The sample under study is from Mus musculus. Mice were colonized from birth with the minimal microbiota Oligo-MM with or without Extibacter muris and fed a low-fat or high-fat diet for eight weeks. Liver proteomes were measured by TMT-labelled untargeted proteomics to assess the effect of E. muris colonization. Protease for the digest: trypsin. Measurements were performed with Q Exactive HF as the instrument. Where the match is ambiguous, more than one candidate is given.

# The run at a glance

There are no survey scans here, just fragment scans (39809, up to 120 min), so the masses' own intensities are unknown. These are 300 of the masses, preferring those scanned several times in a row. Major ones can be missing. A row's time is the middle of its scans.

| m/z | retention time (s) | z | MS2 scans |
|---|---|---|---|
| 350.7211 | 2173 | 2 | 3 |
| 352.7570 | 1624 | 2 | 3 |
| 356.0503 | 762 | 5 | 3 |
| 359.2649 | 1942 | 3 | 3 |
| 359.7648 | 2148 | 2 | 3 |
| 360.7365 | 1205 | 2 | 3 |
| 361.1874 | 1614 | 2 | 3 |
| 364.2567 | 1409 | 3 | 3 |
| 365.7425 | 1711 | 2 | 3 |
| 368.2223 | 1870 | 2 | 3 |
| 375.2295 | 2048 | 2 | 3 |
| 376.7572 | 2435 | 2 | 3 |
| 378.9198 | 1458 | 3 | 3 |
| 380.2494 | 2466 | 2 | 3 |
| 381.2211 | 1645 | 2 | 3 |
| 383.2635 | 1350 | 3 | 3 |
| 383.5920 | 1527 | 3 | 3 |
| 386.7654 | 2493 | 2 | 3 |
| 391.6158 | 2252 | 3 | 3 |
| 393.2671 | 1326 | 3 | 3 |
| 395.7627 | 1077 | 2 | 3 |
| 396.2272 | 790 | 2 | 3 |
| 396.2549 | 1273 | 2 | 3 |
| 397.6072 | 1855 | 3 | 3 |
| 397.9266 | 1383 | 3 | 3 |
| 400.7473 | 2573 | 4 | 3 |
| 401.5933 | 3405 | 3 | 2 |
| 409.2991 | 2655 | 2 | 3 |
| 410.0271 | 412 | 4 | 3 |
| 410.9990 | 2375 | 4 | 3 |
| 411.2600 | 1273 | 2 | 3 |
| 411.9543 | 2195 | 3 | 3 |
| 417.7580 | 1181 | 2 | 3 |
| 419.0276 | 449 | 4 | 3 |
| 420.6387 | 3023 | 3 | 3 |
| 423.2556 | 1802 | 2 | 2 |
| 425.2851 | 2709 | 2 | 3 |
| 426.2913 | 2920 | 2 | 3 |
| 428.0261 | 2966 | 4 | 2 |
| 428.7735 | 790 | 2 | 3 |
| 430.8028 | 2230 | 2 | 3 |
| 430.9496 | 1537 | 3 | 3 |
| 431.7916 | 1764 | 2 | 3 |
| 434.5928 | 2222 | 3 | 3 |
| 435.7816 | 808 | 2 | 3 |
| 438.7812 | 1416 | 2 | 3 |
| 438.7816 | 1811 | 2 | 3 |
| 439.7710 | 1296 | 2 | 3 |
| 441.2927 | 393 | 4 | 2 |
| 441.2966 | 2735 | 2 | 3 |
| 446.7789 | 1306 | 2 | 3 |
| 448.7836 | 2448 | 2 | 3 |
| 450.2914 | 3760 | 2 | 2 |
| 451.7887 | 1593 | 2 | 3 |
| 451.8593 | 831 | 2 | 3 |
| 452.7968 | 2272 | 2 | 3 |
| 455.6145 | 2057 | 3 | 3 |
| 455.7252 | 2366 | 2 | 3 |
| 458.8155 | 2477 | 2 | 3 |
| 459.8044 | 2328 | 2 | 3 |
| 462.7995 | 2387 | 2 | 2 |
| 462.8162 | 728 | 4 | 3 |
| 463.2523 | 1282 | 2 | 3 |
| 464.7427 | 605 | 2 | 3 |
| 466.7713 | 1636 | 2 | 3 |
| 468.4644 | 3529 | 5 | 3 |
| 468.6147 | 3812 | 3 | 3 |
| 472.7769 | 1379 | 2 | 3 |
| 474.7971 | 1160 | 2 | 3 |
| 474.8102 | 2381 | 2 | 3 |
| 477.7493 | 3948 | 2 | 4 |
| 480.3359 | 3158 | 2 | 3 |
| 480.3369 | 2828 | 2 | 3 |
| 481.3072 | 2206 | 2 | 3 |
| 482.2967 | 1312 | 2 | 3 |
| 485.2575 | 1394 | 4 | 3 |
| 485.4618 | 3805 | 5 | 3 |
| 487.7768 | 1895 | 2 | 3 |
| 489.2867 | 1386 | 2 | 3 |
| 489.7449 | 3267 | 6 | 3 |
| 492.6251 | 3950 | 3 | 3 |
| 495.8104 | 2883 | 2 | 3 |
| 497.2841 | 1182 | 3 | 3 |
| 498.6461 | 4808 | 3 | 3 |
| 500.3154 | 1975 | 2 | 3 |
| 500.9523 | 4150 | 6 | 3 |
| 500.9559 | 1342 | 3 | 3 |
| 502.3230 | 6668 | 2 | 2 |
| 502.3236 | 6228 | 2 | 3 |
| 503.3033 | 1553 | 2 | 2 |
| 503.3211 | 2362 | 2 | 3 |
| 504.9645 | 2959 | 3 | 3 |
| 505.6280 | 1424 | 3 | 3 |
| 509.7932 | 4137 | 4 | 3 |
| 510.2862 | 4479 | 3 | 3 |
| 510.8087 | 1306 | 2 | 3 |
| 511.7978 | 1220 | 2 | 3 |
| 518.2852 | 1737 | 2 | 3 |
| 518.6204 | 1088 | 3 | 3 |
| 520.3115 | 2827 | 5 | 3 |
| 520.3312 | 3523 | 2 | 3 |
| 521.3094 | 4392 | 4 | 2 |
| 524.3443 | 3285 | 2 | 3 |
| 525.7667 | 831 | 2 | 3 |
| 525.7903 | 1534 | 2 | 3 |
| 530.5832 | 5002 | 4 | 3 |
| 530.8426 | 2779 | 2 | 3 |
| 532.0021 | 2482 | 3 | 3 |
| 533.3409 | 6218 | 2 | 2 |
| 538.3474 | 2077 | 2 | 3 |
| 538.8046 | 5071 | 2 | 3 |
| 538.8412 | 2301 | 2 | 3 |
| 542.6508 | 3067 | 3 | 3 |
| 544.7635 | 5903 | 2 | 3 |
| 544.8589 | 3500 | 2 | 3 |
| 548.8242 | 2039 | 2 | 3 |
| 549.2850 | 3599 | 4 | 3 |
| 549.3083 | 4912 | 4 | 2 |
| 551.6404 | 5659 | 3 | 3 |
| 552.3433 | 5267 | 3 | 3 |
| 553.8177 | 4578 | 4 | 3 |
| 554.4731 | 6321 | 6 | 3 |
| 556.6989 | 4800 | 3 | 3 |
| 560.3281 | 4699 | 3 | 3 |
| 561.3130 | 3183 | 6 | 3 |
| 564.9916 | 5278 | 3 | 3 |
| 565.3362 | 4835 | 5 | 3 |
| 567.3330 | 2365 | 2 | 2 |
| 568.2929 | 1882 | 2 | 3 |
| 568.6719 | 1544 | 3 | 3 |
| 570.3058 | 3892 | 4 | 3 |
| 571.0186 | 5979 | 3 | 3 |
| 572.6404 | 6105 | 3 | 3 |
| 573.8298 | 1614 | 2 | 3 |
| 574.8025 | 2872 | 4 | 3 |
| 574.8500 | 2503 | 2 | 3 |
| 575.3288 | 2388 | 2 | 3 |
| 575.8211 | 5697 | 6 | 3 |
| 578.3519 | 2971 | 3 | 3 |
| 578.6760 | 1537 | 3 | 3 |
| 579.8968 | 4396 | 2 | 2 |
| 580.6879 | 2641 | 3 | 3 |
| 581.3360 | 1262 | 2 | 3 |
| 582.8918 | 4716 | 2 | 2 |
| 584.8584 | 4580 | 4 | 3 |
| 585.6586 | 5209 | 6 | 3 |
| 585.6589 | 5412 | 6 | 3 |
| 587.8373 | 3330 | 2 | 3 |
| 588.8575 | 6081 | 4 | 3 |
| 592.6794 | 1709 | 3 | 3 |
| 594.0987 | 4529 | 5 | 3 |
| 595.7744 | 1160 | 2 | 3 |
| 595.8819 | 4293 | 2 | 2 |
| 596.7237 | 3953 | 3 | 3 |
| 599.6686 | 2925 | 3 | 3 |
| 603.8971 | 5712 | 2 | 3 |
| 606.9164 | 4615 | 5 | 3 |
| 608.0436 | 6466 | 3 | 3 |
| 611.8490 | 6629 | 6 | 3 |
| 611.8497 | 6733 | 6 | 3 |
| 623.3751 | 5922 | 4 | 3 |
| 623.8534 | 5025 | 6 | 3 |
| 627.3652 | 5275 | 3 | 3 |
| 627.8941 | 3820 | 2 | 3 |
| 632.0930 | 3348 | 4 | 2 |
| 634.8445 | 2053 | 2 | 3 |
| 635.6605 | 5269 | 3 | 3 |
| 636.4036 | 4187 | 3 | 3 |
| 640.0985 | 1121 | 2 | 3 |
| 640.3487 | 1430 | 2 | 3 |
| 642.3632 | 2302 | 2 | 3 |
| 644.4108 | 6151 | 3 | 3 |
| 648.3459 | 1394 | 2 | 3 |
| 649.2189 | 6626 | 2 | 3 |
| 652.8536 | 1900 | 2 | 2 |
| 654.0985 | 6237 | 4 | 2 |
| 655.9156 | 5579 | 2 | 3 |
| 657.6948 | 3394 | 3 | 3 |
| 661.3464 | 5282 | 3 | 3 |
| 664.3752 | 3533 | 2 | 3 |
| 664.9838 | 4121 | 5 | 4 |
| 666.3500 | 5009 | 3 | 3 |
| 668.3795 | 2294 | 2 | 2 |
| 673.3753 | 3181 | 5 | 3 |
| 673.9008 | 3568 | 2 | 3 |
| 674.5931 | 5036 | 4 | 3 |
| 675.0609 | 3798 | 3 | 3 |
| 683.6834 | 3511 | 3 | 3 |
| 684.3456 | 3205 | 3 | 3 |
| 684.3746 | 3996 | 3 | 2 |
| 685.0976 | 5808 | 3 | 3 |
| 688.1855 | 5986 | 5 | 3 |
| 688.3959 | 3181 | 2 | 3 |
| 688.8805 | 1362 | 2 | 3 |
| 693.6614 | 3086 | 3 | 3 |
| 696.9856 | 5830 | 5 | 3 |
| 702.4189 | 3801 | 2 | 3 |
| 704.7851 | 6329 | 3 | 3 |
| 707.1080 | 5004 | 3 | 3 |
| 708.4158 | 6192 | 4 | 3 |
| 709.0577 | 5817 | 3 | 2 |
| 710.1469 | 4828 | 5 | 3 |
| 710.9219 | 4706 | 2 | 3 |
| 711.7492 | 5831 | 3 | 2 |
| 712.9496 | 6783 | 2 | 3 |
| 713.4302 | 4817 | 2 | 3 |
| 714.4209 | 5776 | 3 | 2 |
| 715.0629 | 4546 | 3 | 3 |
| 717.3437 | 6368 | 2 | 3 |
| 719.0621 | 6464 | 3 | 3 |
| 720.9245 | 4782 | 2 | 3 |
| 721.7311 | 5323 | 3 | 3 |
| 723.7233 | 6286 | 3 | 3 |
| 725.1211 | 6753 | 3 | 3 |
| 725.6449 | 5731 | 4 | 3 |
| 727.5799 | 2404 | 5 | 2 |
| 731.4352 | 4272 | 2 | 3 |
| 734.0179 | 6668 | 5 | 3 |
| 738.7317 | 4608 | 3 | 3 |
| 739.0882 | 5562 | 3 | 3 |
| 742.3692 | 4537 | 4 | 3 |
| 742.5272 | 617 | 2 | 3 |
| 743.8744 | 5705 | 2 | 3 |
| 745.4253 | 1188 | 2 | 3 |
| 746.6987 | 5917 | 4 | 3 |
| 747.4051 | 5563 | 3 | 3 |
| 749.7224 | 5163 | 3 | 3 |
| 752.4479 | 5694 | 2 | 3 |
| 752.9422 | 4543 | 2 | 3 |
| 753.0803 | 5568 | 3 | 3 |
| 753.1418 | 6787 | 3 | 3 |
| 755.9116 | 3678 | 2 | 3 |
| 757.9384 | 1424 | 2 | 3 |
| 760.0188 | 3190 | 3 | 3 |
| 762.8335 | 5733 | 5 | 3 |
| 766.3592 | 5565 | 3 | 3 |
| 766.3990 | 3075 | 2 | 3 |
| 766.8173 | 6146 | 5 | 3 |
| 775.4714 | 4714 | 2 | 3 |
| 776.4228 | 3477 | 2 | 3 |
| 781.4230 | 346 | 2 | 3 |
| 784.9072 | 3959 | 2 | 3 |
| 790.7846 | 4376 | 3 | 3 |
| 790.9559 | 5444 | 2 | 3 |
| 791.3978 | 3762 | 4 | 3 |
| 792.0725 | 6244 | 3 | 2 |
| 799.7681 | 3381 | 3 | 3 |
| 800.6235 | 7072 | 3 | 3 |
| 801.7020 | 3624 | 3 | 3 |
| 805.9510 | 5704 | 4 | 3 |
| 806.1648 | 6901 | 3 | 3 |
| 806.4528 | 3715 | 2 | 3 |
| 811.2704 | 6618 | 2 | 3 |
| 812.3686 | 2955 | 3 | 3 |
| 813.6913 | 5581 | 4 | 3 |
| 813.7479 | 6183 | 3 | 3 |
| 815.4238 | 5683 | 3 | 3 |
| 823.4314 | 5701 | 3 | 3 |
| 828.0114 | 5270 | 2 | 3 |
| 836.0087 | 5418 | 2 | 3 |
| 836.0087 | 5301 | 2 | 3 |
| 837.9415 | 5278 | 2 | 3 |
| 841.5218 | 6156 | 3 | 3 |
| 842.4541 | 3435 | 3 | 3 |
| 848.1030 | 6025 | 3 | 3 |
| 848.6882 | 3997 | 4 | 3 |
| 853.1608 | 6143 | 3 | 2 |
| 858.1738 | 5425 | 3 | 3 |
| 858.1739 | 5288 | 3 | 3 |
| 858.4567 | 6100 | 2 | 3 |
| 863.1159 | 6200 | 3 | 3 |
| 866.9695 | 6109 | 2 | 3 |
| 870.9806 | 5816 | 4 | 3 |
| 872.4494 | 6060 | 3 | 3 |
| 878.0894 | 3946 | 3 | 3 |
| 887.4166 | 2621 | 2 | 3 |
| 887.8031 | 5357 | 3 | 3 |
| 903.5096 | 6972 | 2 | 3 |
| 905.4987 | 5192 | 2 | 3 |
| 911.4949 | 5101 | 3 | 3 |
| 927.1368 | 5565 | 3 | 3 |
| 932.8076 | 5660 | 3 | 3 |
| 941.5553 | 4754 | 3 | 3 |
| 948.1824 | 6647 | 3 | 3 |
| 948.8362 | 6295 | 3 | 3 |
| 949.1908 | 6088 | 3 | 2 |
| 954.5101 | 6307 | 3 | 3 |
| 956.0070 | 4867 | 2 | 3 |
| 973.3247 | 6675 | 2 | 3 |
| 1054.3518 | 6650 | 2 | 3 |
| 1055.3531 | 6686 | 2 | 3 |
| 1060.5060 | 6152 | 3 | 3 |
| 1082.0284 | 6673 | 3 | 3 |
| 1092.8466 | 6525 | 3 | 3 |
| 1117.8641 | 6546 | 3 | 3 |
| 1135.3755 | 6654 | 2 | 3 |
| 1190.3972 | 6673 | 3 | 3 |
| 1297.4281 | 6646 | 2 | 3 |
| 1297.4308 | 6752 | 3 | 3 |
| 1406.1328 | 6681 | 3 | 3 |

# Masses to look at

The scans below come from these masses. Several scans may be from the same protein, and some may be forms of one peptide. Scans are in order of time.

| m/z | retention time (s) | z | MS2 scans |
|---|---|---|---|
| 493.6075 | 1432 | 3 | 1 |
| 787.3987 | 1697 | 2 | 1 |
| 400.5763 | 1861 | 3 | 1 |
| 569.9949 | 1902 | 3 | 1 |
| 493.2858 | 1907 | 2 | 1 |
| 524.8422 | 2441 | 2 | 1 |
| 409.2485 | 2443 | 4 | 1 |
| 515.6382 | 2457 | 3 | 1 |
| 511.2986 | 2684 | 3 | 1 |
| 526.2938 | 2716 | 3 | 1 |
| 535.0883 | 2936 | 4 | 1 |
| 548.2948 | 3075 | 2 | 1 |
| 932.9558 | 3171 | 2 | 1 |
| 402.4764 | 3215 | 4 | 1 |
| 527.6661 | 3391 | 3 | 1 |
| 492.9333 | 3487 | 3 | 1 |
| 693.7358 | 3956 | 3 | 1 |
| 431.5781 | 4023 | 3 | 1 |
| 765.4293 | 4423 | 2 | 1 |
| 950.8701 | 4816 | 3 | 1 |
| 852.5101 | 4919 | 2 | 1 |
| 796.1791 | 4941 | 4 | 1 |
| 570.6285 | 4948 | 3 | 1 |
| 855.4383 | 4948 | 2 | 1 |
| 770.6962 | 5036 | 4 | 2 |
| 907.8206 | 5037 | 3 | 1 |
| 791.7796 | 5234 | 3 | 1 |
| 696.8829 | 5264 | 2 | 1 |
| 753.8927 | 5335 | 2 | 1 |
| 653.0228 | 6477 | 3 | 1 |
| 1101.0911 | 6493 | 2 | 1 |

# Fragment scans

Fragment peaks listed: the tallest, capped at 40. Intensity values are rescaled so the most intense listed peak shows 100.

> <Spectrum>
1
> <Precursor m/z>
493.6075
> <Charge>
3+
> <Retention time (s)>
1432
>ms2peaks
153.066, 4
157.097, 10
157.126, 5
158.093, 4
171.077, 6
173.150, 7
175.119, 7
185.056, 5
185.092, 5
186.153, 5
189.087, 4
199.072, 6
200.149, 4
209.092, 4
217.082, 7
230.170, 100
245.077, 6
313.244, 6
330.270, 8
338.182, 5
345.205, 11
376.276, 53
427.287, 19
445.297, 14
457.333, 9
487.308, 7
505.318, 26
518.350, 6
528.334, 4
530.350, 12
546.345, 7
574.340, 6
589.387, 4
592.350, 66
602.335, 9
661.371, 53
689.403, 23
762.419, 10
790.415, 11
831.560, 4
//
Ions assigned: 376.276 = y(1) +K(tmt), 505.318 = y(2) +E, 592.350 = y(3) +S, 689.403 = y(4) +P, 345.205 = y(4)++, 445.297 = b(2) +K(tmt)S, 546.345 = b(3) +T, 661.371 = b(4) +D, 790.415 = b(5) +E, 487.308 = y(2)-H2O, 574.340 = y(3)-H2O, 427.287 = b(2)-H2O, 528.334 = b(3)-H2O, 330.270 = a(1), 518.350 = a(3), 762.419 = a(5), 157.097 = int PS-CO, 171.077 = int ST-H2O, 185.092 = int PS, 189.087 = int ST, 199.072 = int TD-H2O, 217.082 = int TD, 245.077 = int DE, 230.170 = whole tag
Match: K(tmt)STDEPSEK(tmt), probability 0.95

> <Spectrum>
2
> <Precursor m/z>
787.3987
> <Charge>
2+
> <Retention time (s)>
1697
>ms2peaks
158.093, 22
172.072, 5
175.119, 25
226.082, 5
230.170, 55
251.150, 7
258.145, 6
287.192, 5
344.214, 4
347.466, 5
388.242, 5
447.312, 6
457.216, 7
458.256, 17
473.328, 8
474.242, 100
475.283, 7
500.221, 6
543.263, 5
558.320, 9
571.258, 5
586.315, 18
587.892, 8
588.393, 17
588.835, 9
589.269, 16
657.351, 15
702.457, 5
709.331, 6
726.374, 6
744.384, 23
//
Ions assigned: 175.119 = y(1) +R, 474.242 = y(5), 589.269 = y(6) +N(deam), 287.192 = b(1) +(tmt)-G, 344.214 = b(2) +G, 458.256 = b(3) +N, 586.315 = b(4) +Q, 657.351 = b(5) +A, 744.384 = b(6) +S, 158.093 = y(1)-NH3, 457.216 = y(5)-NH3, 726.374 = b(6)-H2O, 558.320 = a(4), 172.072 = int GN, 230.170 = whole tag
Match: (tmt)-GGNQASLQN(deam)GNAGR, probability 0.90

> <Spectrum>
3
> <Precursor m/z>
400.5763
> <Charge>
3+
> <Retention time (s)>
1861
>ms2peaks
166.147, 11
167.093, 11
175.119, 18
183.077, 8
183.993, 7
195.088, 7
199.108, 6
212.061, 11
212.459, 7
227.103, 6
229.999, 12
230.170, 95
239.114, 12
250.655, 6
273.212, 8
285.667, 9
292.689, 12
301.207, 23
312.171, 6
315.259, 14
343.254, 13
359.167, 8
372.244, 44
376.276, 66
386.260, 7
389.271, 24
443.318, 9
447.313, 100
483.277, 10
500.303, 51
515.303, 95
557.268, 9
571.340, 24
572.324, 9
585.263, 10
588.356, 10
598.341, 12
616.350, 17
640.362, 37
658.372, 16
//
Ions assigned: 376.276 = y(1) +K(tmt), 447.313 = y(2) +A, 292.689 = y(3)++ +H, 343.254 = b(1) +(tmt)-I, 515.303 = b(3) +GD, 616.350 = b(4) +T, 598.341 = b(4)-H2O, 315.259 = a(1), 588.356 = a(4), 230.170 = whole tag
Match: (tmt)-IGDTHAK(tmt), probability 0.98

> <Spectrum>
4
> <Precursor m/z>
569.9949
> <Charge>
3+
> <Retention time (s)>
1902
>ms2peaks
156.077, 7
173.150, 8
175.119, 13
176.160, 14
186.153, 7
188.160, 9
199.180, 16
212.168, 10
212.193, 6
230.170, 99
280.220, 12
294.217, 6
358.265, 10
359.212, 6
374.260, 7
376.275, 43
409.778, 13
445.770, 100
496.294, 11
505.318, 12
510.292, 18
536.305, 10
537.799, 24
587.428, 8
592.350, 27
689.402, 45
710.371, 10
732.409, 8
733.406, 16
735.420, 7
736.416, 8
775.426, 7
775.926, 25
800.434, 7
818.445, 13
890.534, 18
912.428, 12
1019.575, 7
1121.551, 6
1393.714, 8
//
Against scan 1, the neutral mass is about 229.16 Da heavier. Recurring here: scan 1's y(1), y(2), y(3) and y(4). Shifted by that mass: that scan's b(4) to 890.534, b(5) to 1019.575.
Ions assigned: 376.275 = y(1) +K(tmt), 505.318 = y(2) +E, 592.350 = y(3) +S, 689.402 = y(4) +P, 818.445 = y(5) +E, 1121.551 = y(8) +STD, 587.428 = b(1) +(tmt)-K(tmt), 294.217 = b(1)++, 890.534 = b(4) +STD, 445.770 = b(4)++, 1019.575 = b(5) +E, 510.292 = b(5)++, 358.265 = y(1)-H2O, 800.434 = y(5)-H2O, 230.170 = whole tag
Match: (tmt)-K(tmt)STDEPSEK(tmt), probability 0.99

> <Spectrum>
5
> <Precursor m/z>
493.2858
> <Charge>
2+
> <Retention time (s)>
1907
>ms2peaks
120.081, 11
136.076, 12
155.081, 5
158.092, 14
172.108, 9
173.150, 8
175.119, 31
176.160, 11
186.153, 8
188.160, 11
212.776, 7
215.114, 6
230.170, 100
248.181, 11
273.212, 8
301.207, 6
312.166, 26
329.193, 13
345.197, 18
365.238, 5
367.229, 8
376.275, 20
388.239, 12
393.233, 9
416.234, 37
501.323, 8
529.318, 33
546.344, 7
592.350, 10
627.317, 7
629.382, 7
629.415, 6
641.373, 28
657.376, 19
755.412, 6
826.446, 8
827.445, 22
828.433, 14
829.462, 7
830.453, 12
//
Ions assigned: 175.119 = y(1) +R, 329.193 = y(3) +PG, 641.373 = y(6) +ALQ, 345.197 = b(1) +(tmt)-D, 416.234 = b(2) +A, 529.318 = b(3) +L, 657.376 = b(4) +Q, 158.092 = y(1)-NH3, 215.114 = y(2)-NH3, 312.166 = y(3)-NH3, 388.239 = a(2), 501.323 = a(3), 629.382 = a(4), 155.081 = int PG, 230.170 = whole tag
Match: (tmt)-DALQPGR, probability 0.98

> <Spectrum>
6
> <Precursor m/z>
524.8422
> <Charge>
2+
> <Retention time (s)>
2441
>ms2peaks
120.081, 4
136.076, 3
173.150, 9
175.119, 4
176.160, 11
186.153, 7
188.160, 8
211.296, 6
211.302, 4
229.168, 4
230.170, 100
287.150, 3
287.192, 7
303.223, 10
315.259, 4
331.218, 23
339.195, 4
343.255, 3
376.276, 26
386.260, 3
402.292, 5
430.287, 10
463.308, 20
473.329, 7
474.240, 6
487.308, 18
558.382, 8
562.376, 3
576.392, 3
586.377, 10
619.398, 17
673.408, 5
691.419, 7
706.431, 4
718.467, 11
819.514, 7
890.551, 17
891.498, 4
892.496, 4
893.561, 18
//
Ions assigned: nothing assigned
Match: unidentified

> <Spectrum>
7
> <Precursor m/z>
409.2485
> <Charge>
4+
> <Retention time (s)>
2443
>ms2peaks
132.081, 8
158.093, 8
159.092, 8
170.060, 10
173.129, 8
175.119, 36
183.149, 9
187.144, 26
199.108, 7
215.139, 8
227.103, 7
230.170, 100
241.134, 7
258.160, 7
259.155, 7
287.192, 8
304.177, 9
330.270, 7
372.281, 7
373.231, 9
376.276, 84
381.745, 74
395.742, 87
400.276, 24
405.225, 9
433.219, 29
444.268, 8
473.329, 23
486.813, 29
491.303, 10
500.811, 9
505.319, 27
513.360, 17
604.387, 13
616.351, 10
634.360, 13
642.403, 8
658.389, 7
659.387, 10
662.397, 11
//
Ions assigned: 376.276 = y(1) +K(tmt), 505.319 = y(2) +E, 634.360 = y(3) +E, 304.177 = b(2) +RF, 433.219 = b(3) +E, 395.742 = b(4)++ +K(tmt), 444.268 = b(5)++ +P, 500.811 = b(6)++ +L, 616.351 = y(3)-H2O, 405.225 = a(3), 230.170 = whole tag
Match: RFEK(tmt)PLEEK(tmt), probability 0.99

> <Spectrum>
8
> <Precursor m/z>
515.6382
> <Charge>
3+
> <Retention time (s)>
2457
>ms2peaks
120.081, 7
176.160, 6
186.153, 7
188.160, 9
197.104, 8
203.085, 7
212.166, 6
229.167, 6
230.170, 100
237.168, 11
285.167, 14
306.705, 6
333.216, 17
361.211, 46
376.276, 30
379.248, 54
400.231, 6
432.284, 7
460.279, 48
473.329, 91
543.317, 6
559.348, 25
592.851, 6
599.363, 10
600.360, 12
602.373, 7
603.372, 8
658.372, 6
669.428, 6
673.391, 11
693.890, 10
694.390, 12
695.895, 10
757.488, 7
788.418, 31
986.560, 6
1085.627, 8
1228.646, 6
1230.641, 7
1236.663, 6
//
Ions assigned: 376.276 = y(1) +K(tmt), 473.329 = y(2) +P, 237.168 = y(2)++, 757.488 = y(5) +AGR, 379.248 = y(5)++, 986.560 = y(7) +ND, 1085.627 = y(8) +V, 543.317 = y(8)++, 592.851 = y(9)++ +V, 361.211 = b(1) +(tmt)-M, 460.279 = b(2) +V, 559.348 = b(3) +V, 673.391 = b(4) +N, 788.418 = b(5) +D, 306.705 = y(3)-NH3++, 669.428 = y(4)-NH3, 333.216 = a(1), 432.284 = a(2), 285.167 = int AGR, 230.170 = whole tag
Match: (tmt)-MVVNDAGRPK(tmt), probability 0.99

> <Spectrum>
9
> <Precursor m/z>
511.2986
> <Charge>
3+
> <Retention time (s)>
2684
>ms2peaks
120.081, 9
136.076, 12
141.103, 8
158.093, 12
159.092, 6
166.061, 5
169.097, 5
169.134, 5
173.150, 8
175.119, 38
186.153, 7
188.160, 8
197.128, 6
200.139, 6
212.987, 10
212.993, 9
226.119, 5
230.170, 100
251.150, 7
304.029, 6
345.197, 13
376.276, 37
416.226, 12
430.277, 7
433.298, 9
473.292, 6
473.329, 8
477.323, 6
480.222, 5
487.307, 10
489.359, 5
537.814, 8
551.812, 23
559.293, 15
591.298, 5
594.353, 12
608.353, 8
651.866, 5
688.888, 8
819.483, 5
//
Ions assigned: 175.119 = y(1) +R, 430.277 = y(4) +LAA, 487.307 = y(7)++ +K(tmt)GE, 594.353 = y(9)++ +VD, 345.197 = b(1) +(tmt)-D, 559.293 = b(3) +VD, 551.812 = b(6)++ +K(tmt)GE, 608.353 = b(7)++ +L, 158.093 = y(1)-NH3, 230.170 = whole tag
Match: (tmt)-DVDK(tmt)GELAAR, probability 0.99

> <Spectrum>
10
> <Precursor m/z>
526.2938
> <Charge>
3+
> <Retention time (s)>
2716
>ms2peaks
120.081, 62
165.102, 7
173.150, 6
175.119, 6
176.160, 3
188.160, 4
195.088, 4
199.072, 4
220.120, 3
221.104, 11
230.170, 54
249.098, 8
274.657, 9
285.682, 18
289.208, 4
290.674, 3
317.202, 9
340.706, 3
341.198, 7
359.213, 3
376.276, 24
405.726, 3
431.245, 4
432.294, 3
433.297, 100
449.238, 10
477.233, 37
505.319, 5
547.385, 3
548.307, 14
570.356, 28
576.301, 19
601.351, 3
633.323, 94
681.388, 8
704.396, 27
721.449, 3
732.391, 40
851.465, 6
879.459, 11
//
Ions assigned: 376.276 = y(1) +K(tmt), 433.297 = y(2) +G, 570.356 = y(3) +H, 285.682 = y(3)++, 317.202 = b(1) +(tmt)-S, 477.233 = b(2) +C(cam), 576.301 = b(3) +V, 633.323 = b(4) +G, 732.391 = b(5) +V, 879.459 = b(6) +F, 681.388 = y(4)-NH3, 341.198 = y(4)-NH3++, 289.208 = a(1), 449.238 = a(2), 548.307 = a(3), 704.396 = a(5), 851.465 = a(6), 195.088 = int HG, 120.081 = F immonium, 230.170 = whole tag
Match: (tmt)-SC(cam)VGVFQHGK(tmt), probability 0.99

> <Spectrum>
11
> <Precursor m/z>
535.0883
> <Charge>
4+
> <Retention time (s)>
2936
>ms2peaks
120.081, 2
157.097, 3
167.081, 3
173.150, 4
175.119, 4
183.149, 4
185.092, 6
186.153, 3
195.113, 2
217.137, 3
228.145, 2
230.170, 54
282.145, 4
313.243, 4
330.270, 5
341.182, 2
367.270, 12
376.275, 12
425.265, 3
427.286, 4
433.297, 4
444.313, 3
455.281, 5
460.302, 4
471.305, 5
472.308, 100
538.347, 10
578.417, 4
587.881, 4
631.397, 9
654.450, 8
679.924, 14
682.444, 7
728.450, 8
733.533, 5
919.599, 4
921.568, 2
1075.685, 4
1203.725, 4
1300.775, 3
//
Ions assigned: 376.275 = y(1) +K(tmt), 733.533 = y(2) +K(tmt), 367.270 = y(2)++, 919.599 = y(4) +AD, 460.302 = y(4)++, 1075.685 = y(6) +GV, 538.347 = y(6)++, 587.881 = y(7)++ +V, 631.397 = y(8)++ +S, 679.924 = y(9)++ +P, 728.450 = y(10)++ +P, 472.308 = b(2) +K(tmt)N, 682.444 = b(4) +PL, 455.281 = b(2)-NH3, 228.145 = b(2)-NH3++, 330.270 = a(1), 444.313 = a(2), 654.450 = a(4), 157.097 = int VG, 167.081 = int PS-H2O, 185.092 = int PS, 195.113 = int PP, 282.145 = int PPS, 341.182 = int PSVG, 230.170 = whole tag
Match: K(tmt)NPLPPSVGVADK(tmt)K(tmt), probability 0.98

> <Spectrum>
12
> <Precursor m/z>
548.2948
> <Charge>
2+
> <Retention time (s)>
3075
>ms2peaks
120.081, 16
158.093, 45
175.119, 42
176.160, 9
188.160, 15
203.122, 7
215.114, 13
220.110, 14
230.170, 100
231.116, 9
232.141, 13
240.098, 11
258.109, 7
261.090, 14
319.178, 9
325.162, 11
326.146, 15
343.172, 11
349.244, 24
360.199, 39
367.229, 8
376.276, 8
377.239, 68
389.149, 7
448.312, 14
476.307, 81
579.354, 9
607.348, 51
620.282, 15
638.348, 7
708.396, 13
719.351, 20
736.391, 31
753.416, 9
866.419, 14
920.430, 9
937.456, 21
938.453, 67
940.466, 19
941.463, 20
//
Ions assigned: 175.119 = y(1) +R, 232.141 = y(2) +G, 360.199 = y(3) +Q, 620.282 = y(5) +ME, 719.351 = y(6) +V, 377.239 = b(1) +(tmt)-F, 476.307 = b(2) +V, 607.348 = b(3) +M, 736.391 = b(4) +E, 158.093 = y(1)-NH3, 215.114 = y(2)-NH3, 343.172 = y(3)-NH3, 349.244 = a(1), 448.312 = a(2), 579.354 = a(3), 708.396 = a(4), 203.122 = int VM-CO, 231.116 = int VM, 240.098 = int EQ-H2O, 258.109 = int EQ, 261.090 = int ME, 389.149 = int MEQ, 120.081 = F immonium, 230.170 = whole tag
Match: (tmt)-FVMEQGR, probability 0.99

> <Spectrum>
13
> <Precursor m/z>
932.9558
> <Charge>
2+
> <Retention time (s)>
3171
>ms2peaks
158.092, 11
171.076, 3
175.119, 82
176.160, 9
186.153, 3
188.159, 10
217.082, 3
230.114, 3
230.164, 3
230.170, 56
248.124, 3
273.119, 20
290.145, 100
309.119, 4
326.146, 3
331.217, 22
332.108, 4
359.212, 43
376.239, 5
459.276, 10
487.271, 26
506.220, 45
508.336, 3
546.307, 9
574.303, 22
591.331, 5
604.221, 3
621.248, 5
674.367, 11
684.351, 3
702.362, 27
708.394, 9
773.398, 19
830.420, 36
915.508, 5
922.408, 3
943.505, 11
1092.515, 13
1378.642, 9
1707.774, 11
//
Ions assigned: 175.119 = y(1) +R, 290.145 = y(2) +D, 506.220 = y(4) +TD, 621.248 = y(5) +D, 922.408 = y(8) +TSL, 1092.515 = y(10) +GL, 1378.642 = y(13) +SQA, 359.212 = b(1) +(tmt)-E, 487.271 = b(2) +Q, 574.303 = b(3) +S, 702.362 = b(4) +Q, 773.398 = b(5) +A, 830.420 = b(6) +G, 943.505 = b(7) +L, 158.092 = y(1)-NH3, 273.119 = y(2)-NH3, 604.221 = y(5)-NH3, 684.351 = b(4)-H2O, 331.217 = a(1), 459.276 = a(2), 546.307 = a(3), 674.367 = a(4), 915.508 = a(7), 217.082 = int DT, 332.108 = int DTD, 230.170 = whole tag
Match: (tmt)-EQSQAGLTSLDTDDR, probability 0.99

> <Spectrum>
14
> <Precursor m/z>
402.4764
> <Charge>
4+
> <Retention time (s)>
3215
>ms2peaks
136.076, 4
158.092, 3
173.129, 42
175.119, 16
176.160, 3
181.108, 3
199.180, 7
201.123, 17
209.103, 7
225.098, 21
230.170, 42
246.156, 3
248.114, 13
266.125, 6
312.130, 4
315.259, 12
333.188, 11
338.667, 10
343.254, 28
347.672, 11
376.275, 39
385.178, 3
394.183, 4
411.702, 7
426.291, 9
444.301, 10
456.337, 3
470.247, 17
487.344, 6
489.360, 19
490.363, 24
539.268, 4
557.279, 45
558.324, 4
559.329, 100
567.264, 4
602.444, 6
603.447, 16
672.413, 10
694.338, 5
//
Ions assigned: 175.119 = y(1) +R, 246.156 = y(2) +A, 333.188 = y(3) +S, 470.247 = y(4) +H, 557.279 = y(5) +S, 694.338 = y(6) +H, 347.672 = y(6)++, 411.702 = y(8)++ +GA, 343.254 = b(1) +(tmt)-L, 444.301 = b(2) +T, 559.329 = b(3) +D, 672.413 = b(4) +L, 158.092 = y(1)-NH3, 539.268 = y(5)-H2O, 338.667 = y(6)-H2O++, 426.291 = b(2)-H2O, 315.259 = a(1), 181.108 = int AH-CO, 209.103 = int AH, 225.098 = int HS, 266.125 = int GAH, 312.130 = int SHS, 230.170 = whole tag
Match: (tmt)-LTDLLGAHSHSAR, probability 0.99

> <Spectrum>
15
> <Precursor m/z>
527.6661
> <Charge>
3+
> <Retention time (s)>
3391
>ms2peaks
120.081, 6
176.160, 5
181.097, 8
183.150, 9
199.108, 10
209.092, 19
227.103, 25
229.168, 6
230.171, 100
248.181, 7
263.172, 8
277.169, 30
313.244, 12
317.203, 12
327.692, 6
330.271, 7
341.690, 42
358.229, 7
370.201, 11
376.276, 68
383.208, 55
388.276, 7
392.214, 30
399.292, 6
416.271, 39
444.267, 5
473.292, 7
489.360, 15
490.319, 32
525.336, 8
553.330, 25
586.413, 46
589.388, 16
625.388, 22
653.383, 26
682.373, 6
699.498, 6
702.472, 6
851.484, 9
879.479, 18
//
Ions assigned: 376.276 = y(1) +K(tmt), 489.360 = y(2) +I, 586.413 = y(3) +P, 699.498 = y(4) +L, 317.203 = b(1) +(tmt)-S, 416.271 = b(2) +V, 553.330 = b(3) +H, 277.169 = b(3)++, 682.373 = b(4) +E, 341.690 = b(4)++, 392.214 = b(5)++ +T, 383.208 = b(5)-H2O++, 388.276 = a(2), 525.336 = a(3), 230.171 = whole tag
Match: (tmt)-SVHETVLPIK(tmt), probability 0.99

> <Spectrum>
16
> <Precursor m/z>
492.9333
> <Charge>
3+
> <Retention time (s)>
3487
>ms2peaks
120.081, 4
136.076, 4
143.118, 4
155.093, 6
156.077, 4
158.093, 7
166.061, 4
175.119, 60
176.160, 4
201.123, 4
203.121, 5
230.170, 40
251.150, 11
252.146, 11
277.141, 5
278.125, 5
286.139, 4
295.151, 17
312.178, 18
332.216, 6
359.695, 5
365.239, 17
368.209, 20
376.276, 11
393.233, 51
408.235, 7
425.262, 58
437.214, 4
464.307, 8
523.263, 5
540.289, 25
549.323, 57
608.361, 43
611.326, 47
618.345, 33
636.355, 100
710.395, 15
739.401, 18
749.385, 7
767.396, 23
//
Ions assigned: 175.119 = y(1) +R, 312.178 = y(2) +H, 425.262 = y(3) +I, 540.289 = y(4) +D, 611.326 = y(5) +A, 710.395 = y(6) +V, 393.233 = b(1) +(tmt)-Y, 549.323 = b(3) +VG, 636.355 = b(4) +S, 767.396 = b(5) +M, 158.093 = y(1)-NH3, 295.151 = y(2)-NH3, 408.235 = y(3)-NH3, 523.263 = y(4)-NH3, 618.345 = b(4)-H2O, 749.385 = b(5)-H2O, 365.239 = a(1), 464.307 = a(2), 608.361 = a(4), 739.401 = a(5), 251.150 = int IH, 286.139 = int VAD, 437.214 = int ADIH, 136.076 = Y immonium, 230.170 = whole tag
Match: (tmt)-YVGSMVADIHR, probability 0.99

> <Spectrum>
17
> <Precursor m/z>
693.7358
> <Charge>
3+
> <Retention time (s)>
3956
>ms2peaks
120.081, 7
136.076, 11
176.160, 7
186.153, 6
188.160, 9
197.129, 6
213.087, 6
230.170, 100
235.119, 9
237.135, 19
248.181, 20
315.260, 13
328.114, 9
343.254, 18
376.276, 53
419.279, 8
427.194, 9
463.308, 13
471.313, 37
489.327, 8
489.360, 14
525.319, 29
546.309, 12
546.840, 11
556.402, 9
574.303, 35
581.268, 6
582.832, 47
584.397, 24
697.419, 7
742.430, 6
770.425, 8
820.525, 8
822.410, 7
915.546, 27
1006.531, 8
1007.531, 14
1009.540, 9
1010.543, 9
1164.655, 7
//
Ions assigned: 376.276 = y(1) +K(tmt), 489.360 = y(2) +I, 915.546 = y(6), 343.254 = b(1) +(tmt)-I, 471.313 = b(2) +Q, 584.397 = b(3) +I, 419.279 = b(5)++ +PR, 525.319 = b(7)++ +PD, 1164.655 = b(8) +D, 582.832 = b(8)++, 820.525 = b(5)-NH3, 315.260 = a(1), 556.402 = a(3), 213.087 = int PD, 328.114 = int PDD, 427.194 = int PSNQ, 581.268 = int PRPDD, 230.170 = whole tag
Match: (tmt)-IQIPRPDDPSNQIK(tmt), probability 0.99

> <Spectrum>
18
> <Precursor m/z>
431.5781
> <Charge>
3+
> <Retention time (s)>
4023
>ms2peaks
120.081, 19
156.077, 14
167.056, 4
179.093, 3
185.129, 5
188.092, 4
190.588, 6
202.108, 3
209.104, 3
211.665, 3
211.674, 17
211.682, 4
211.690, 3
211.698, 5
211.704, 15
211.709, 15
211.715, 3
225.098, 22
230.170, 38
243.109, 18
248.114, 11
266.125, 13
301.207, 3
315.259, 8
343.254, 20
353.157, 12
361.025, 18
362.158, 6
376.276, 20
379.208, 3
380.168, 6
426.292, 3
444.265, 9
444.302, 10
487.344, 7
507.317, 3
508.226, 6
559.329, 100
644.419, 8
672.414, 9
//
Compared with scan 14, this peptide measures about 314.16 Da lighter. Shared peaks include that scan's b(1), b(2), b(3) and b(4). Shifted by that mass, divided by the ion's charge: that scan's y(4) to 156.077 (y(1) here), y(5) to 243.109 (y(2) here), y(6) to 380.168 (y(3) here), y(6)++ to 190.588 (y(3)++ here).
Ions assigned: 156.077 = y(1) +H, 243.109 = y(2) +S, 380.168 = y(3) +H, 190.588 = y(3)++, 508.226 = y(5) +GA, 343.254 = b(1) +(tmt)-L, 444.302 = b(2) +T, 559.329 = b(3) +D, 672.414 = b(4) +L, 225.098 = y(2)-H2O, 362.158 = y(3)-H2O, 426.292 = b(2)-H2O, 315.259 = a(1), 644.419 = a(4), 209.104 = int AH, 266.125 = int GAH, 353.157 = int GAHS, 379.208 = int LGAH, 230.170 = whole tag
Match: (tmt)-LTDLLGAHSH, probability 0.99

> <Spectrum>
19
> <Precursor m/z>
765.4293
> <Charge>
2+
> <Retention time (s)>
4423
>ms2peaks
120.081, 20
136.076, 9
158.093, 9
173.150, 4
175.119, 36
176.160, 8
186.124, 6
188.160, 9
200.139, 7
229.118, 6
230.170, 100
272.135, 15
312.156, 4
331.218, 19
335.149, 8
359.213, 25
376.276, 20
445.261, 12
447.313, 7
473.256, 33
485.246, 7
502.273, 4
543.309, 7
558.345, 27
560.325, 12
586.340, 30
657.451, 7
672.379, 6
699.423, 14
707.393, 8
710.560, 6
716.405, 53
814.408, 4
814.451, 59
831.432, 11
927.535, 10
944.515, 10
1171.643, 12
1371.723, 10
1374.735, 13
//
Ions assigned: 175.119 = y(1) +R, 502.273 = y(4) +NVN, 716.405 = y(6) +LT, 831.432 = y(7) +D, 944.515 = y(8) +I, 1171.643 = y(10) +NI, 359.213 = b(1) +(tmt)-E, 473.256 = b(2) +N, 586.340 = b(3) +I, 699.423 = b(4) +I, 814.451 = b(5) +D, 927.535 = b(6) +L, 158.093 = y(1)-NH3, 272.135 = y(2)-NH3, 485.246 = y(4)-NH3, 814.408 = y(7)-NH3, 331.218 = a(1), 445.261 = a(2), 558.345 = a(3), 229.118 = int ID, 230.170 = whole tag
Match: (tmt)-ENIIDLTNVNR, probability 0.99

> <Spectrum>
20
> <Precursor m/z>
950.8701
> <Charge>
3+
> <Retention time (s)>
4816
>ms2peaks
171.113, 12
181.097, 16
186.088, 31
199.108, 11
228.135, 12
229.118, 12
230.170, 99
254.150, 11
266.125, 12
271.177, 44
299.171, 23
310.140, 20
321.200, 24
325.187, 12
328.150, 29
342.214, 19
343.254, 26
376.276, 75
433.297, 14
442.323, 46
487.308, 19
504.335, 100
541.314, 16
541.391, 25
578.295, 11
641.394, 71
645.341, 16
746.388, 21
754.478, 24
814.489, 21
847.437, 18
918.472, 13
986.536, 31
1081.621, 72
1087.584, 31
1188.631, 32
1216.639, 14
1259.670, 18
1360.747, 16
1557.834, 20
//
Ions assigned: 376.276 = y(1) +K(tmt), 504.335 = y(2) +Q, 641.394 = y(3) +H, 321.200 = y(3)++, 754.478 = y(4) +I, 1081.621 = y(7) +PTE, 541.314 = y(7)++, 186.088 = b(3) +AGG, 299.171 = b(4) +L, 1216.639 = b(11), 1557.834 = b(14) +ILD, 487.308 = y(2)-NH3, 271.177 = a(4), 171.113 = int GL, 181.097 = int PT-H2O, 199.108 = int PT, 228.135 = int GGL, 229.118 = int DI, 266.125 = int HQ, 310.140 = int PTE-H2O, 328.150 = int PTE, 578.295 = int PTEIH, 645.341 = int GDK(tmt)D, 230.170 = whole tag
Match: AGGLATTGDK(tmt)DILDIVPTEIHQK(tmt), probability 0.90

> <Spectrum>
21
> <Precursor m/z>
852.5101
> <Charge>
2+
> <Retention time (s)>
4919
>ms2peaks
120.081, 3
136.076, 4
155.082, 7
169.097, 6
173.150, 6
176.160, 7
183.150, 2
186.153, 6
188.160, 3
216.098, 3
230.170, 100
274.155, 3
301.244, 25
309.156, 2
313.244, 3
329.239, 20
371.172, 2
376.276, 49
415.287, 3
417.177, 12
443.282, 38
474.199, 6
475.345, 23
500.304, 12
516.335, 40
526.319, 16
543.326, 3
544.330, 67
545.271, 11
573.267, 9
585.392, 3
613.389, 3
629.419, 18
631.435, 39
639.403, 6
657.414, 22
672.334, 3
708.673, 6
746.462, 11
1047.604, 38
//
Ions assigned: 376.276 = y(1) +K(tmt), 475.345 = y(2) +V, 631.435 = y(4) +GV, 746.462 = y(5) +D, 1047.604 = y(8) +PGF, 329.239 = b(1) +(tmt)-V, 443.282 = b(2) +N, 544.330 = b(3) +T, 657.414 = b(4) +I, 526.319 = b(3)-H2O, 639.403 = b(4)-H2O, 301.244 = a(1), 415.287 = a(2), 516.335 = a(3), 629.419 = a(4), 155.082 = int PG, 216.098 = int NT, 417.177 = int PGFD, 474.199 = int PGFDG, 573.267 = int PGFDGV, 120.081 = F immonium, 230.170 = whole tag
Match: (tmt)-VNTIPGFDGVVK(tmt), probability 0.99

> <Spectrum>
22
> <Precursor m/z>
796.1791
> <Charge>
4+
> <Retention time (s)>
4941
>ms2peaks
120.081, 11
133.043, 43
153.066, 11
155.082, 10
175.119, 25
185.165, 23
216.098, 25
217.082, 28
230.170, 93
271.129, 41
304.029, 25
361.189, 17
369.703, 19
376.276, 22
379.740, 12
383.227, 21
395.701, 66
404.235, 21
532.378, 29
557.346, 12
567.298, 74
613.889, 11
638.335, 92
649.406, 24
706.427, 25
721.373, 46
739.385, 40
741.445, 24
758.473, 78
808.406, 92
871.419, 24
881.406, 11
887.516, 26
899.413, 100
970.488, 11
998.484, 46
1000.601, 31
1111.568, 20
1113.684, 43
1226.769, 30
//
Ions assigned: 175.119 = y(1) +R, 532.378 = y(2) +K(tmt), 758.473 = y(4) +PE, 379.740 = y(4)++, 887.516 = y(5) +E, 1000.601 = y(6) +I, 1113.684 = y(7) +I, 557.346 = y(7)++, 1226.769 = y(8) +I, 613.889 = y(8)++, 649.406 = y(9)++ +A, 706.427 = y(10)++ +N, 404.235 = b(2) +(tmt)-SS, 567.298 = b(3) +Y, 638.335 = b(4) +A, 739.385 = b(5) +T, 899.413 = b(6) +C(cam), 998.484 = b(7) +V, 1111.568 = b(8) +L, 741.445 = y(4)-NH3, 721.373 = b(5)-H2O, 881.406 = b(6)-H2O, 871.419 = a(6), 970.488 = a(7), 216.098 = int NT, 217.082 = int SE, 133.043 = C(cam) immonium, 230.170 = whole tag
Match: (tmt)-SSYATC(cam)VLVSEENTNAIIIEPEK(tmt)R, probability 0.99

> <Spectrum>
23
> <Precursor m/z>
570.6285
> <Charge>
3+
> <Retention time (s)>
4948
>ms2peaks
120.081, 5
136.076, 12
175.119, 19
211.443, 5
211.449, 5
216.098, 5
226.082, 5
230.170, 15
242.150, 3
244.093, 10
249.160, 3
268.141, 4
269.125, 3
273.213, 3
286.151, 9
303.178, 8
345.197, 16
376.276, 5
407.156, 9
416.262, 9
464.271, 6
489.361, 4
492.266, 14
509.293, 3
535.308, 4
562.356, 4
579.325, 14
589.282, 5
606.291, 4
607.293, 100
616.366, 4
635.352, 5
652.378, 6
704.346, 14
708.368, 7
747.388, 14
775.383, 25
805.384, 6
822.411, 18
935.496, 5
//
Ions assigned: 175.119 = y(1) +R, 303.178 = y(2) +Q, 416.262 = y(3) +L, 579.325 = y(4) +Y, 708.368 = y(5) +E, 822.411 = y(6) +N, 935.496 = y(7) +I, 345.197 = b(1) +(tmt)-D, 492.266 = b(2) +F, 607.293 = b(3) +D, 704.346 = b(4) +P, 775.383 = b(5) +A, 286.151 = y(2)-NH3, 805.384 = y(6)-NH3, 589.282 = b(3)-H2O, 464.271 = a(2), 747.388 = a(5), 216.098 = int NE-CO, 226.082 = int NE-H2O, 242.150 = int LQ, 244.093 = int NE, 407.156 = int NEY, 120.081 = F immonium, 136.076 = Y immonium, 230.170 = whole tag
Match: (tmt)-DFDPAINEYLQR, probability 0.99

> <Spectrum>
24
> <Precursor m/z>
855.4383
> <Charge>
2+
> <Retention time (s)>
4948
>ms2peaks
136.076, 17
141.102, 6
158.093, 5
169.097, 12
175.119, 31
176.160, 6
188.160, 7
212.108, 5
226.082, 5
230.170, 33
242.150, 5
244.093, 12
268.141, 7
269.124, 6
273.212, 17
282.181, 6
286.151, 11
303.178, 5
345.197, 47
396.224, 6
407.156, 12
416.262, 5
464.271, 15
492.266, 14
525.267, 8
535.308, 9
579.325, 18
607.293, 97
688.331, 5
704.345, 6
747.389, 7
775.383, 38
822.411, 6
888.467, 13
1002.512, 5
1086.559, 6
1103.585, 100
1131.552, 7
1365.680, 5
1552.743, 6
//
The same neutral mass as scan 23, in a different charge state and at about the same time. The peaks in common include that scan's b(3), b(4), b(5), y(1), y(2), y(3), y(4) and y(6).
Ions assigned: 175.119 = y(1) +R, 303.178 = y(2) +Q, 416.262 = y(3) +L, 579.325 = y(4) +Y, 822.411 = y(6) +NE, 1103.585 = y(9) +PAI, 1365.680 = y(11) +FD, 345.197 = b(1) +(tmt)-D, 492.266 = b(2) +F, 607.293 = b(3) +D, 704.345 = b(4) +P, 775.383 = b(5) +A, 888.467 = b(6) +I, 1002.512 = b(7) +N, 1131.552 = b(8) +E, 158.093 = y(1)-NH3, 286.151 = y(2)-NH3, 1086.559 = y(9)-NH3, 464.271 = a(2), 747.389 = a(5), 141.102 = int PA-CO, 169.097 = int PA, 226.082 = int NE-H2O, 242.150 = int LQ, 244.093 = int NE, 282.181 = int PAI, 396.224 = int PAIN, 407.156 = int NEY, 525.267 = int PAINE, 688.331 = int PAINEY, 136.076 = Y immonium, 230.170 = whole tag
Match: (tmt)-DFDPAINEYLQR, probability 0.99

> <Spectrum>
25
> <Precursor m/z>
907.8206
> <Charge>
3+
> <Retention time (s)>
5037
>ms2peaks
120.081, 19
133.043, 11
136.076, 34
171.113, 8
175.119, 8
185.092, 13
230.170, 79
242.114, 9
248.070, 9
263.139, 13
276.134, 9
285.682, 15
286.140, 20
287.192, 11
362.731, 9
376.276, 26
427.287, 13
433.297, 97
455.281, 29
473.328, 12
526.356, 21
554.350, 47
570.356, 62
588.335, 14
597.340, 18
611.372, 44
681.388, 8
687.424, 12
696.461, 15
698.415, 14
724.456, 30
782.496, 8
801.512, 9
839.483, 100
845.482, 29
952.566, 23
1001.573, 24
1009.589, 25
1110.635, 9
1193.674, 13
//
Compared with scan 10, the neutral mass is about 1144.58 Da heavier. The peaks in common include scan 10's y(1), y(2), y(3) and y(3)++.
Ions assigned: 376.276 = y(1) +K(tmt), 433.297 = y(2) +G, 570.356 = y(3) +H, 285.682 = y(3)++, 698.415 = y(4) +Q, 845.482 = y(5) +F, 1001.573 = y(7) +GV, 287.192 = b(1) +(tmt)-G, 455.281 = b(3) +PA, 554.350 = b(4) +V, 611.372 = b(5) +G, 724.456 = b(6) +I, 839.483 = b(7) +D, 952.566 = b(8) +L, 1009.589 = b(9) +G, 1110.635 = b(10) +T, 681.388 = y(4)-NH3, 1193.674 = b(11)-H2O, 427.287 = a(3), 526.356 = a(4), 696.461 = a(6), 171.113 = int AV, 248.070 = int SC(cam), 276.134 = int FQ, 286.140 = int GID, 120.081 = F immonium, 133.043 = C(cam) immonium, 136.076 = Y immonium, 230.170 = whole tag
Match: (tmt)-GPAVGIDLGTTYSC(cam)VGVFQHGK(tmt), probability 0.99

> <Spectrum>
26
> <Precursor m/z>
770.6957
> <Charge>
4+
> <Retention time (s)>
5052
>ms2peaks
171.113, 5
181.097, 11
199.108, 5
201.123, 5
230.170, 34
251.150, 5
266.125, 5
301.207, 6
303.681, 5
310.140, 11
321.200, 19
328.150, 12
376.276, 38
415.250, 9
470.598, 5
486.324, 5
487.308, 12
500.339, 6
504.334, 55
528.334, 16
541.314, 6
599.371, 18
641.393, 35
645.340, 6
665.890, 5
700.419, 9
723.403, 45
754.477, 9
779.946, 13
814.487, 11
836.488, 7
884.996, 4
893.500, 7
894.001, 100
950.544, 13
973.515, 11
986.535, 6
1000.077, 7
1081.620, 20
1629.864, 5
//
Compared with scan 20, the neutral mass is about 229.17 Da heavier. Recurring here: scan 20's y(1), y(2), y(3), y(3)++, y(4), y(7) and y(7)++. Shifted by that mass: scan 20's b(3) to 415.250, b(4) to 528.334.
Ions assigned: 376.276 = y(1) +K(tmt), 504.334 = y(2) +Q, 641.393 = y(3) +H, 321.200 = y(3)++, 754.477 = y(4) +I, 1081.620 = y(7) +PTE, 541.314 = y(7)++, 301.207 = b(1) +(tmt)-A, 415.250 = b(3) +GG, 528.334 = b(4) +L, 599.371 = b(5) +A, 700.419 = b(6) +T, 973.515 = b(9) +TGD, 665.890 = b(10)++ +K(tmt), 723.403 = b(11)++ +D, 779.946 = b(12)++ +I, 836.488 = b(13)++ +L, 894.001 = b(14)++ +D, 950.544 = b(15)++ +I, 1000.077 = b(16)++ +V, 486.324 = y(2)-H2O, 487.308 = y(2)-NH3, 884.996 = b(14)-H2O++, 500.339 = a(4), 171.113 = int GL, 181.097 = int PT-H2O, 199.108 = int PT, 251.150 = int IH, 266.125 = int HQ, 310.140 = int PTE-H2O, 328.150 = int PTE, 645.340 = int GDK(tmt)D, 230.170 = whole tag
Match: (tmt)-AGGLATTGDK(tmt)DILDIVPTEIHQK(tmt), probability 0.99

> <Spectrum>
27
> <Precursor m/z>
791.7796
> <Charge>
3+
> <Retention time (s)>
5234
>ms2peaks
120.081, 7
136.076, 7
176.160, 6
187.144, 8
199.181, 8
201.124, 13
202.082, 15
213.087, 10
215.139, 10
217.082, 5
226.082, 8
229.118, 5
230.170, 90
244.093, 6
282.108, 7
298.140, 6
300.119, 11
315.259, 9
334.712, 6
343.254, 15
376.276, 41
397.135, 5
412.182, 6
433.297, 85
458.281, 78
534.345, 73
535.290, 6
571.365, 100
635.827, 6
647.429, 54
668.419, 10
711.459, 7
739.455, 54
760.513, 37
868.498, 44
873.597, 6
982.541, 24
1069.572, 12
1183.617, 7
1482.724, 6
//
Ions assigned: 376.276 = y(1) +K(tmt), 433.297 = y(2) +G, 534.345 = y(3) +T, 647.429 = y(4) +I, 760.513 = y(5) +I, 873.597 = y(6) +I, 343.254 = b(1) +(tmt)-I, 458.281 = b(2) +D, 571.365 = b(3) +L, 668.419 = b(4) +P, 739.455 = b(5) +A, 868.498 = b(6) +E, 982.541 = b(7) +N, 1069.572 = b(8) +S, 1183.617 = b(9) +N, 1482.724 = b(12)-H2O, 315.259 = a(1), 711.459 = a(5), 187.144 = int TI-CO, 201.124 = int DL-CO, 202.082 = int NS, 215.139 = int TI, 217.082 = int SE, 226.082 = int EN-H2O, 229.118 = int DL, 244.093 = int EN, 298.140 = int PAE, 412.182 = int PAEN, 230.170 = whole tag
Match: (tmt)-IDLPAENSNSETIIITGK(tmt), probability 0.99

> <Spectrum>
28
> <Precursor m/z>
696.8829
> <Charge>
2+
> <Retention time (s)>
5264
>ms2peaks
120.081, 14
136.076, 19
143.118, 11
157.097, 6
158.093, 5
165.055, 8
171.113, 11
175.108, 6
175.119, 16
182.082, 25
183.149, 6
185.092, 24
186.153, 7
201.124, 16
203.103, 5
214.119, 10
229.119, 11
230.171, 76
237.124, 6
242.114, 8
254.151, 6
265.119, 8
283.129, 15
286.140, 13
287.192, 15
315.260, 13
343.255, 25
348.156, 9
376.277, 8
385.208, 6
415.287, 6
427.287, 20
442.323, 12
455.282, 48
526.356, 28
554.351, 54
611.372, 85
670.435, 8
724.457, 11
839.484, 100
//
Compared with scan 25, this peptide measures about 1328.69 Da lighter. The peaks in common include that scan's b(1), b(3), b(4), b(5), b(6) and b(7).
Ions assigned: 182.082 = y(1) +Y, 283.129 = y(2) +T, 287.192 = b(1) +(tmt)-G, 455.282 = b(3) +PA, 554.351 = b(4) +V, 611.372 = b(5) +G, 724.457 = b(6) +I, 839.484 = b(7) +D, 265.119 = y(2)-H2O, 427.287 = a(3), 526.356 = a(4), 143.118 = int AV-CO, 157.097 = int VG, 171.113 = int AV, 175.108 = int TT-CO, 185.092 = int TT-H2O, 201.124 = int ID-CO, 203.103 = int TT, 229.119 = int ID, 286.140 = int GID, 385.208 = int VGID, 136.076 = Y immonium, 230.171 = whole tag
Match: (tmt)-GPAVGIDLGTTY, probability 0.99

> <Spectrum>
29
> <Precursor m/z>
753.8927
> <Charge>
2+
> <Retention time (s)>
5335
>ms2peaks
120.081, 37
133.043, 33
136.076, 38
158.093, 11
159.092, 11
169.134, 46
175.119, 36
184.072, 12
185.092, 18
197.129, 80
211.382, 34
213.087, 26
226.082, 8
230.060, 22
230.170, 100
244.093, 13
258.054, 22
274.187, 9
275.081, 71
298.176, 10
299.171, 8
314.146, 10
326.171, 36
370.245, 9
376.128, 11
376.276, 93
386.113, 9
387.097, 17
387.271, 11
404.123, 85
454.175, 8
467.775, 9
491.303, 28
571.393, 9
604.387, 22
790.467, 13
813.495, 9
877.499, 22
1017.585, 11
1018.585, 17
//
Ions assigned: 376.276 = y(1) +K(tmt), 491.303 = y(2) +D, 604.387 = y(3) +L, 790.467 = y(4) +W, 877.499 = y(5) +S, 275.081 = b(2) +C(cam)N, 404.123 = b(3) +E, 258.054 = b(2)-NH3, 386.113 = b(3)-H2O, 387.097 = b(3)-NH3, 133.043 = a(1), 376.128 = a(3), 226.082 = int NE-H2O, 244.093 = int NE, 159.092 = W immonium, 230.170 = whole tag
Match: C(cam)NEIISWLDK(tmt), probability 0.99

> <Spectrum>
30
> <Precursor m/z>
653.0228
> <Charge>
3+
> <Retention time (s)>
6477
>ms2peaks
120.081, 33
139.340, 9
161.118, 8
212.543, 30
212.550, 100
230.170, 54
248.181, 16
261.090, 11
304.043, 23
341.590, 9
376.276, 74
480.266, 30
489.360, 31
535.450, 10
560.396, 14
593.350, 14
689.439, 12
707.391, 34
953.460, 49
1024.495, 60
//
Ions assigned: 376.276 = y(1) +K(tmt), 489.360 = y(2) +I, 560.396 = y(3) +A, 689.439 = y(4) +E, 480.266 = b(2) +(tmt)-SY, 593.350 = b(3) +L, 707.391 = b(4) +N, 953.460 = b(6) +MD, 1024.495 = b(7) +A, 261.090 = int ME, 230.170 = whole tag
Match: (tmt)-SYLNMDAIMEAIK(tmt), probability 0.99

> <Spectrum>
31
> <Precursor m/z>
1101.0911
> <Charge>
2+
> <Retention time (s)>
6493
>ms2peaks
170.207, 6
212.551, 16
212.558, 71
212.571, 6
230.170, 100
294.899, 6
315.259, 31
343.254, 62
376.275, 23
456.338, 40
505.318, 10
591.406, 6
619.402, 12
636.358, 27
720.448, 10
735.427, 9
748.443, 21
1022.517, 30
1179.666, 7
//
Ions assigned: 376.275 = y(1) +K(tmt), 505.318 = y(2) +E, 636.358 = y(3) +M, 735.427 = y(4) +V, 1179.666 = y(8), 343.254 = b(1) +(tmt)-L, 456.338 = b(2) +L, 619.402 = b(3) +Y, 748.443 = b(4) +E, 1022.517 = b(6) +C(cam)N, 315.259 = a(1), 591.406 = a(3), 720.448 = a(4), 230.170 = whole tag
Match: (tmt)-LLYEC(cam)NPIAYVMEK(tmt), probability 0.99

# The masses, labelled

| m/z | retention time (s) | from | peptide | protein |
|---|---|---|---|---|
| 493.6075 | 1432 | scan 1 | K(tmt)STDEPSEK(tmt) | Fbp1 |
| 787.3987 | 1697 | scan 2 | (tmt)-GGNQASLQN(deam)GNAGR | Sod3 |
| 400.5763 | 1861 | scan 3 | (tmt)-IGDTHAK(tmt) | Sod3 |
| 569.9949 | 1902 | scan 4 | (tmt)-K(tmt)STDEPSEK(tmt) | Fbp1 |
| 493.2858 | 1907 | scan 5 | (tmt)-DALQPGR | Fbp1 (or a close relative) |
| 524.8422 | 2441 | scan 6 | unknown | - |
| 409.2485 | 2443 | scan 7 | RFEK(tmt)PLEEK(tmt) | Serbp1 |
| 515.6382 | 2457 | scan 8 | (tmt)-MVVNDAGRPK(tmt) | Hspa8 |
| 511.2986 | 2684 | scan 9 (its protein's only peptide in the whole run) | (tmt)-DVDK(tmt)GELAAR | Rdh11 (rests on one peptide) |
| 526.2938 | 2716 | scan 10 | (tmt)-SC(cam)VGVFQHGK(tmt) | Hspa8 (or a close relative) |
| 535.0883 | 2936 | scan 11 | K(tmt)NPLPPSVGVADK(tmt)K(tmt) | Serbp1 |
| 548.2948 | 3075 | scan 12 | (tmt)-FVMEQGR | Fbp1 |
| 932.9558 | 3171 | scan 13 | (tmt)-EQSQAGLTSLDTDDR | Urad |
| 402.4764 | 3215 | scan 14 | (tmt)-LTDLLGAHSHSAR | Urad |
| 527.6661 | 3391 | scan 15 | (tmt)-SVHETVLPIK(tmt) | Mecp2 |
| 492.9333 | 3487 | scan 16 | (tmt)-YVGSMVADIHR | Fbp1 |
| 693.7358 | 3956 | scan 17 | (tmt)-IQIPRPDDPSNQIK(tmt) | Hdlbp |
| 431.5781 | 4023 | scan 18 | (tmt)-LTDLLGAHSH | Urad |
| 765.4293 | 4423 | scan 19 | (tmt)-ENIIDLTNVNR | Mup3 |
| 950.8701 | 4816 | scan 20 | AGGLATTGDK(tmt)DILDIVPTEIHQK(tmt) | Fbp1 |
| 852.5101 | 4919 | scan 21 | (tmt)-VNTIPGFDGVVK(tmt) | Pcca |
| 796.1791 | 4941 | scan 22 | (tmt)-SSYATC(cam)VLVSEENTNAIIIEPEK(tmt)R | Fbp1 |
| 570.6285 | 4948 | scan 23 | (tmt)-DFDPAINEYLQR | Fbp1 |
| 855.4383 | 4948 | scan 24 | (tmt)-DFDPAINEYLQR | Fbp1 |
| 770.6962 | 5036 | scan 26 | (tmt)-AGGLATTGDK(tmt)DILDIVPTEIHQK(tmt) | Fbp1 |
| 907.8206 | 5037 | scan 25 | (tmt)-GPAVGIDLGTTYSC(cam)VGVFQHGK(tmt) | Hspa8 |
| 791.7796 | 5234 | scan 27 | (tmt)-IDLPAENSNSETIIITGK(tmt) | Hdlbp |
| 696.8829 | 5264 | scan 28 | (tmt)-GPAVGIDLGTTY | Hspa8 |
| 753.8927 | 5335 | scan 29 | C(cam)NEIISWLDK(tmt) | Hspa8 |
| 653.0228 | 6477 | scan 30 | (tmt)-SYLNMDAIMEAIK(tmt) | Pcca |
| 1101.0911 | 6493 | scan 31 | (tmt)-LLYEC(cam)NPIAYVMEK(tmt) | Fbp1 |

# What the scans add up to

- Scans 1, 4, 5, 12, 16, 20, 22, 23, 24, 26 and 31: 8 peptides of Fructose-1,6-bisphosphatase 1 (Fbp1, Q9QXD6). These scans cover residues 17-23, 88-111, 143-158, 219-230, 245-255 and 278-314 of its 338 residues. 1 of the peptides could also come from a close relative.
- Scans 2 and 3: 2 peptides of Extracellular superoxide dismutase [Cu-Zn] (Sod3, O09164). These scans cover residues 48-54 and 204-217 of its 251 residues.
- Scans 7 and 11: 2 peptides of SERPINE1 mRNA-binding protein 1 (Serbp1, Q9CY58). These scans cover residues 79-92 and 137-145 of its 407 residues.
- Scans 8, 10, 25, 28 and 29: 5 peptides of Heat shock cognate 71 kDa protein (Hspa8, P63017). These scans cover residues 4-25, 93-102 and 574-583 of its 646 residues. 1 of the peptides could also come from a close relative.
- Scans 13, 14 and 18: 3 peptides of 2-oxo-4-hydroxy-4-carboxy-5-ureidoimidazoline decarboxylase (Urad, Q283N4). These scans cover residues 87-101 and 162-174 of its 178 residues.
- Scans 17 and 27: 2 peptides of Vigilin (Hdlbp, Q8VDJ3). These scans cover residues 184-197 and 615-632 of its 1268 residues.
- Scans 21 and 30: 2 peptides of Propionyl-CoA carboxylase alpha chain, mitochondrial (Pcca, Q91ZA3). These scans cover residues 116-128 and 185-196 of its 724 residues.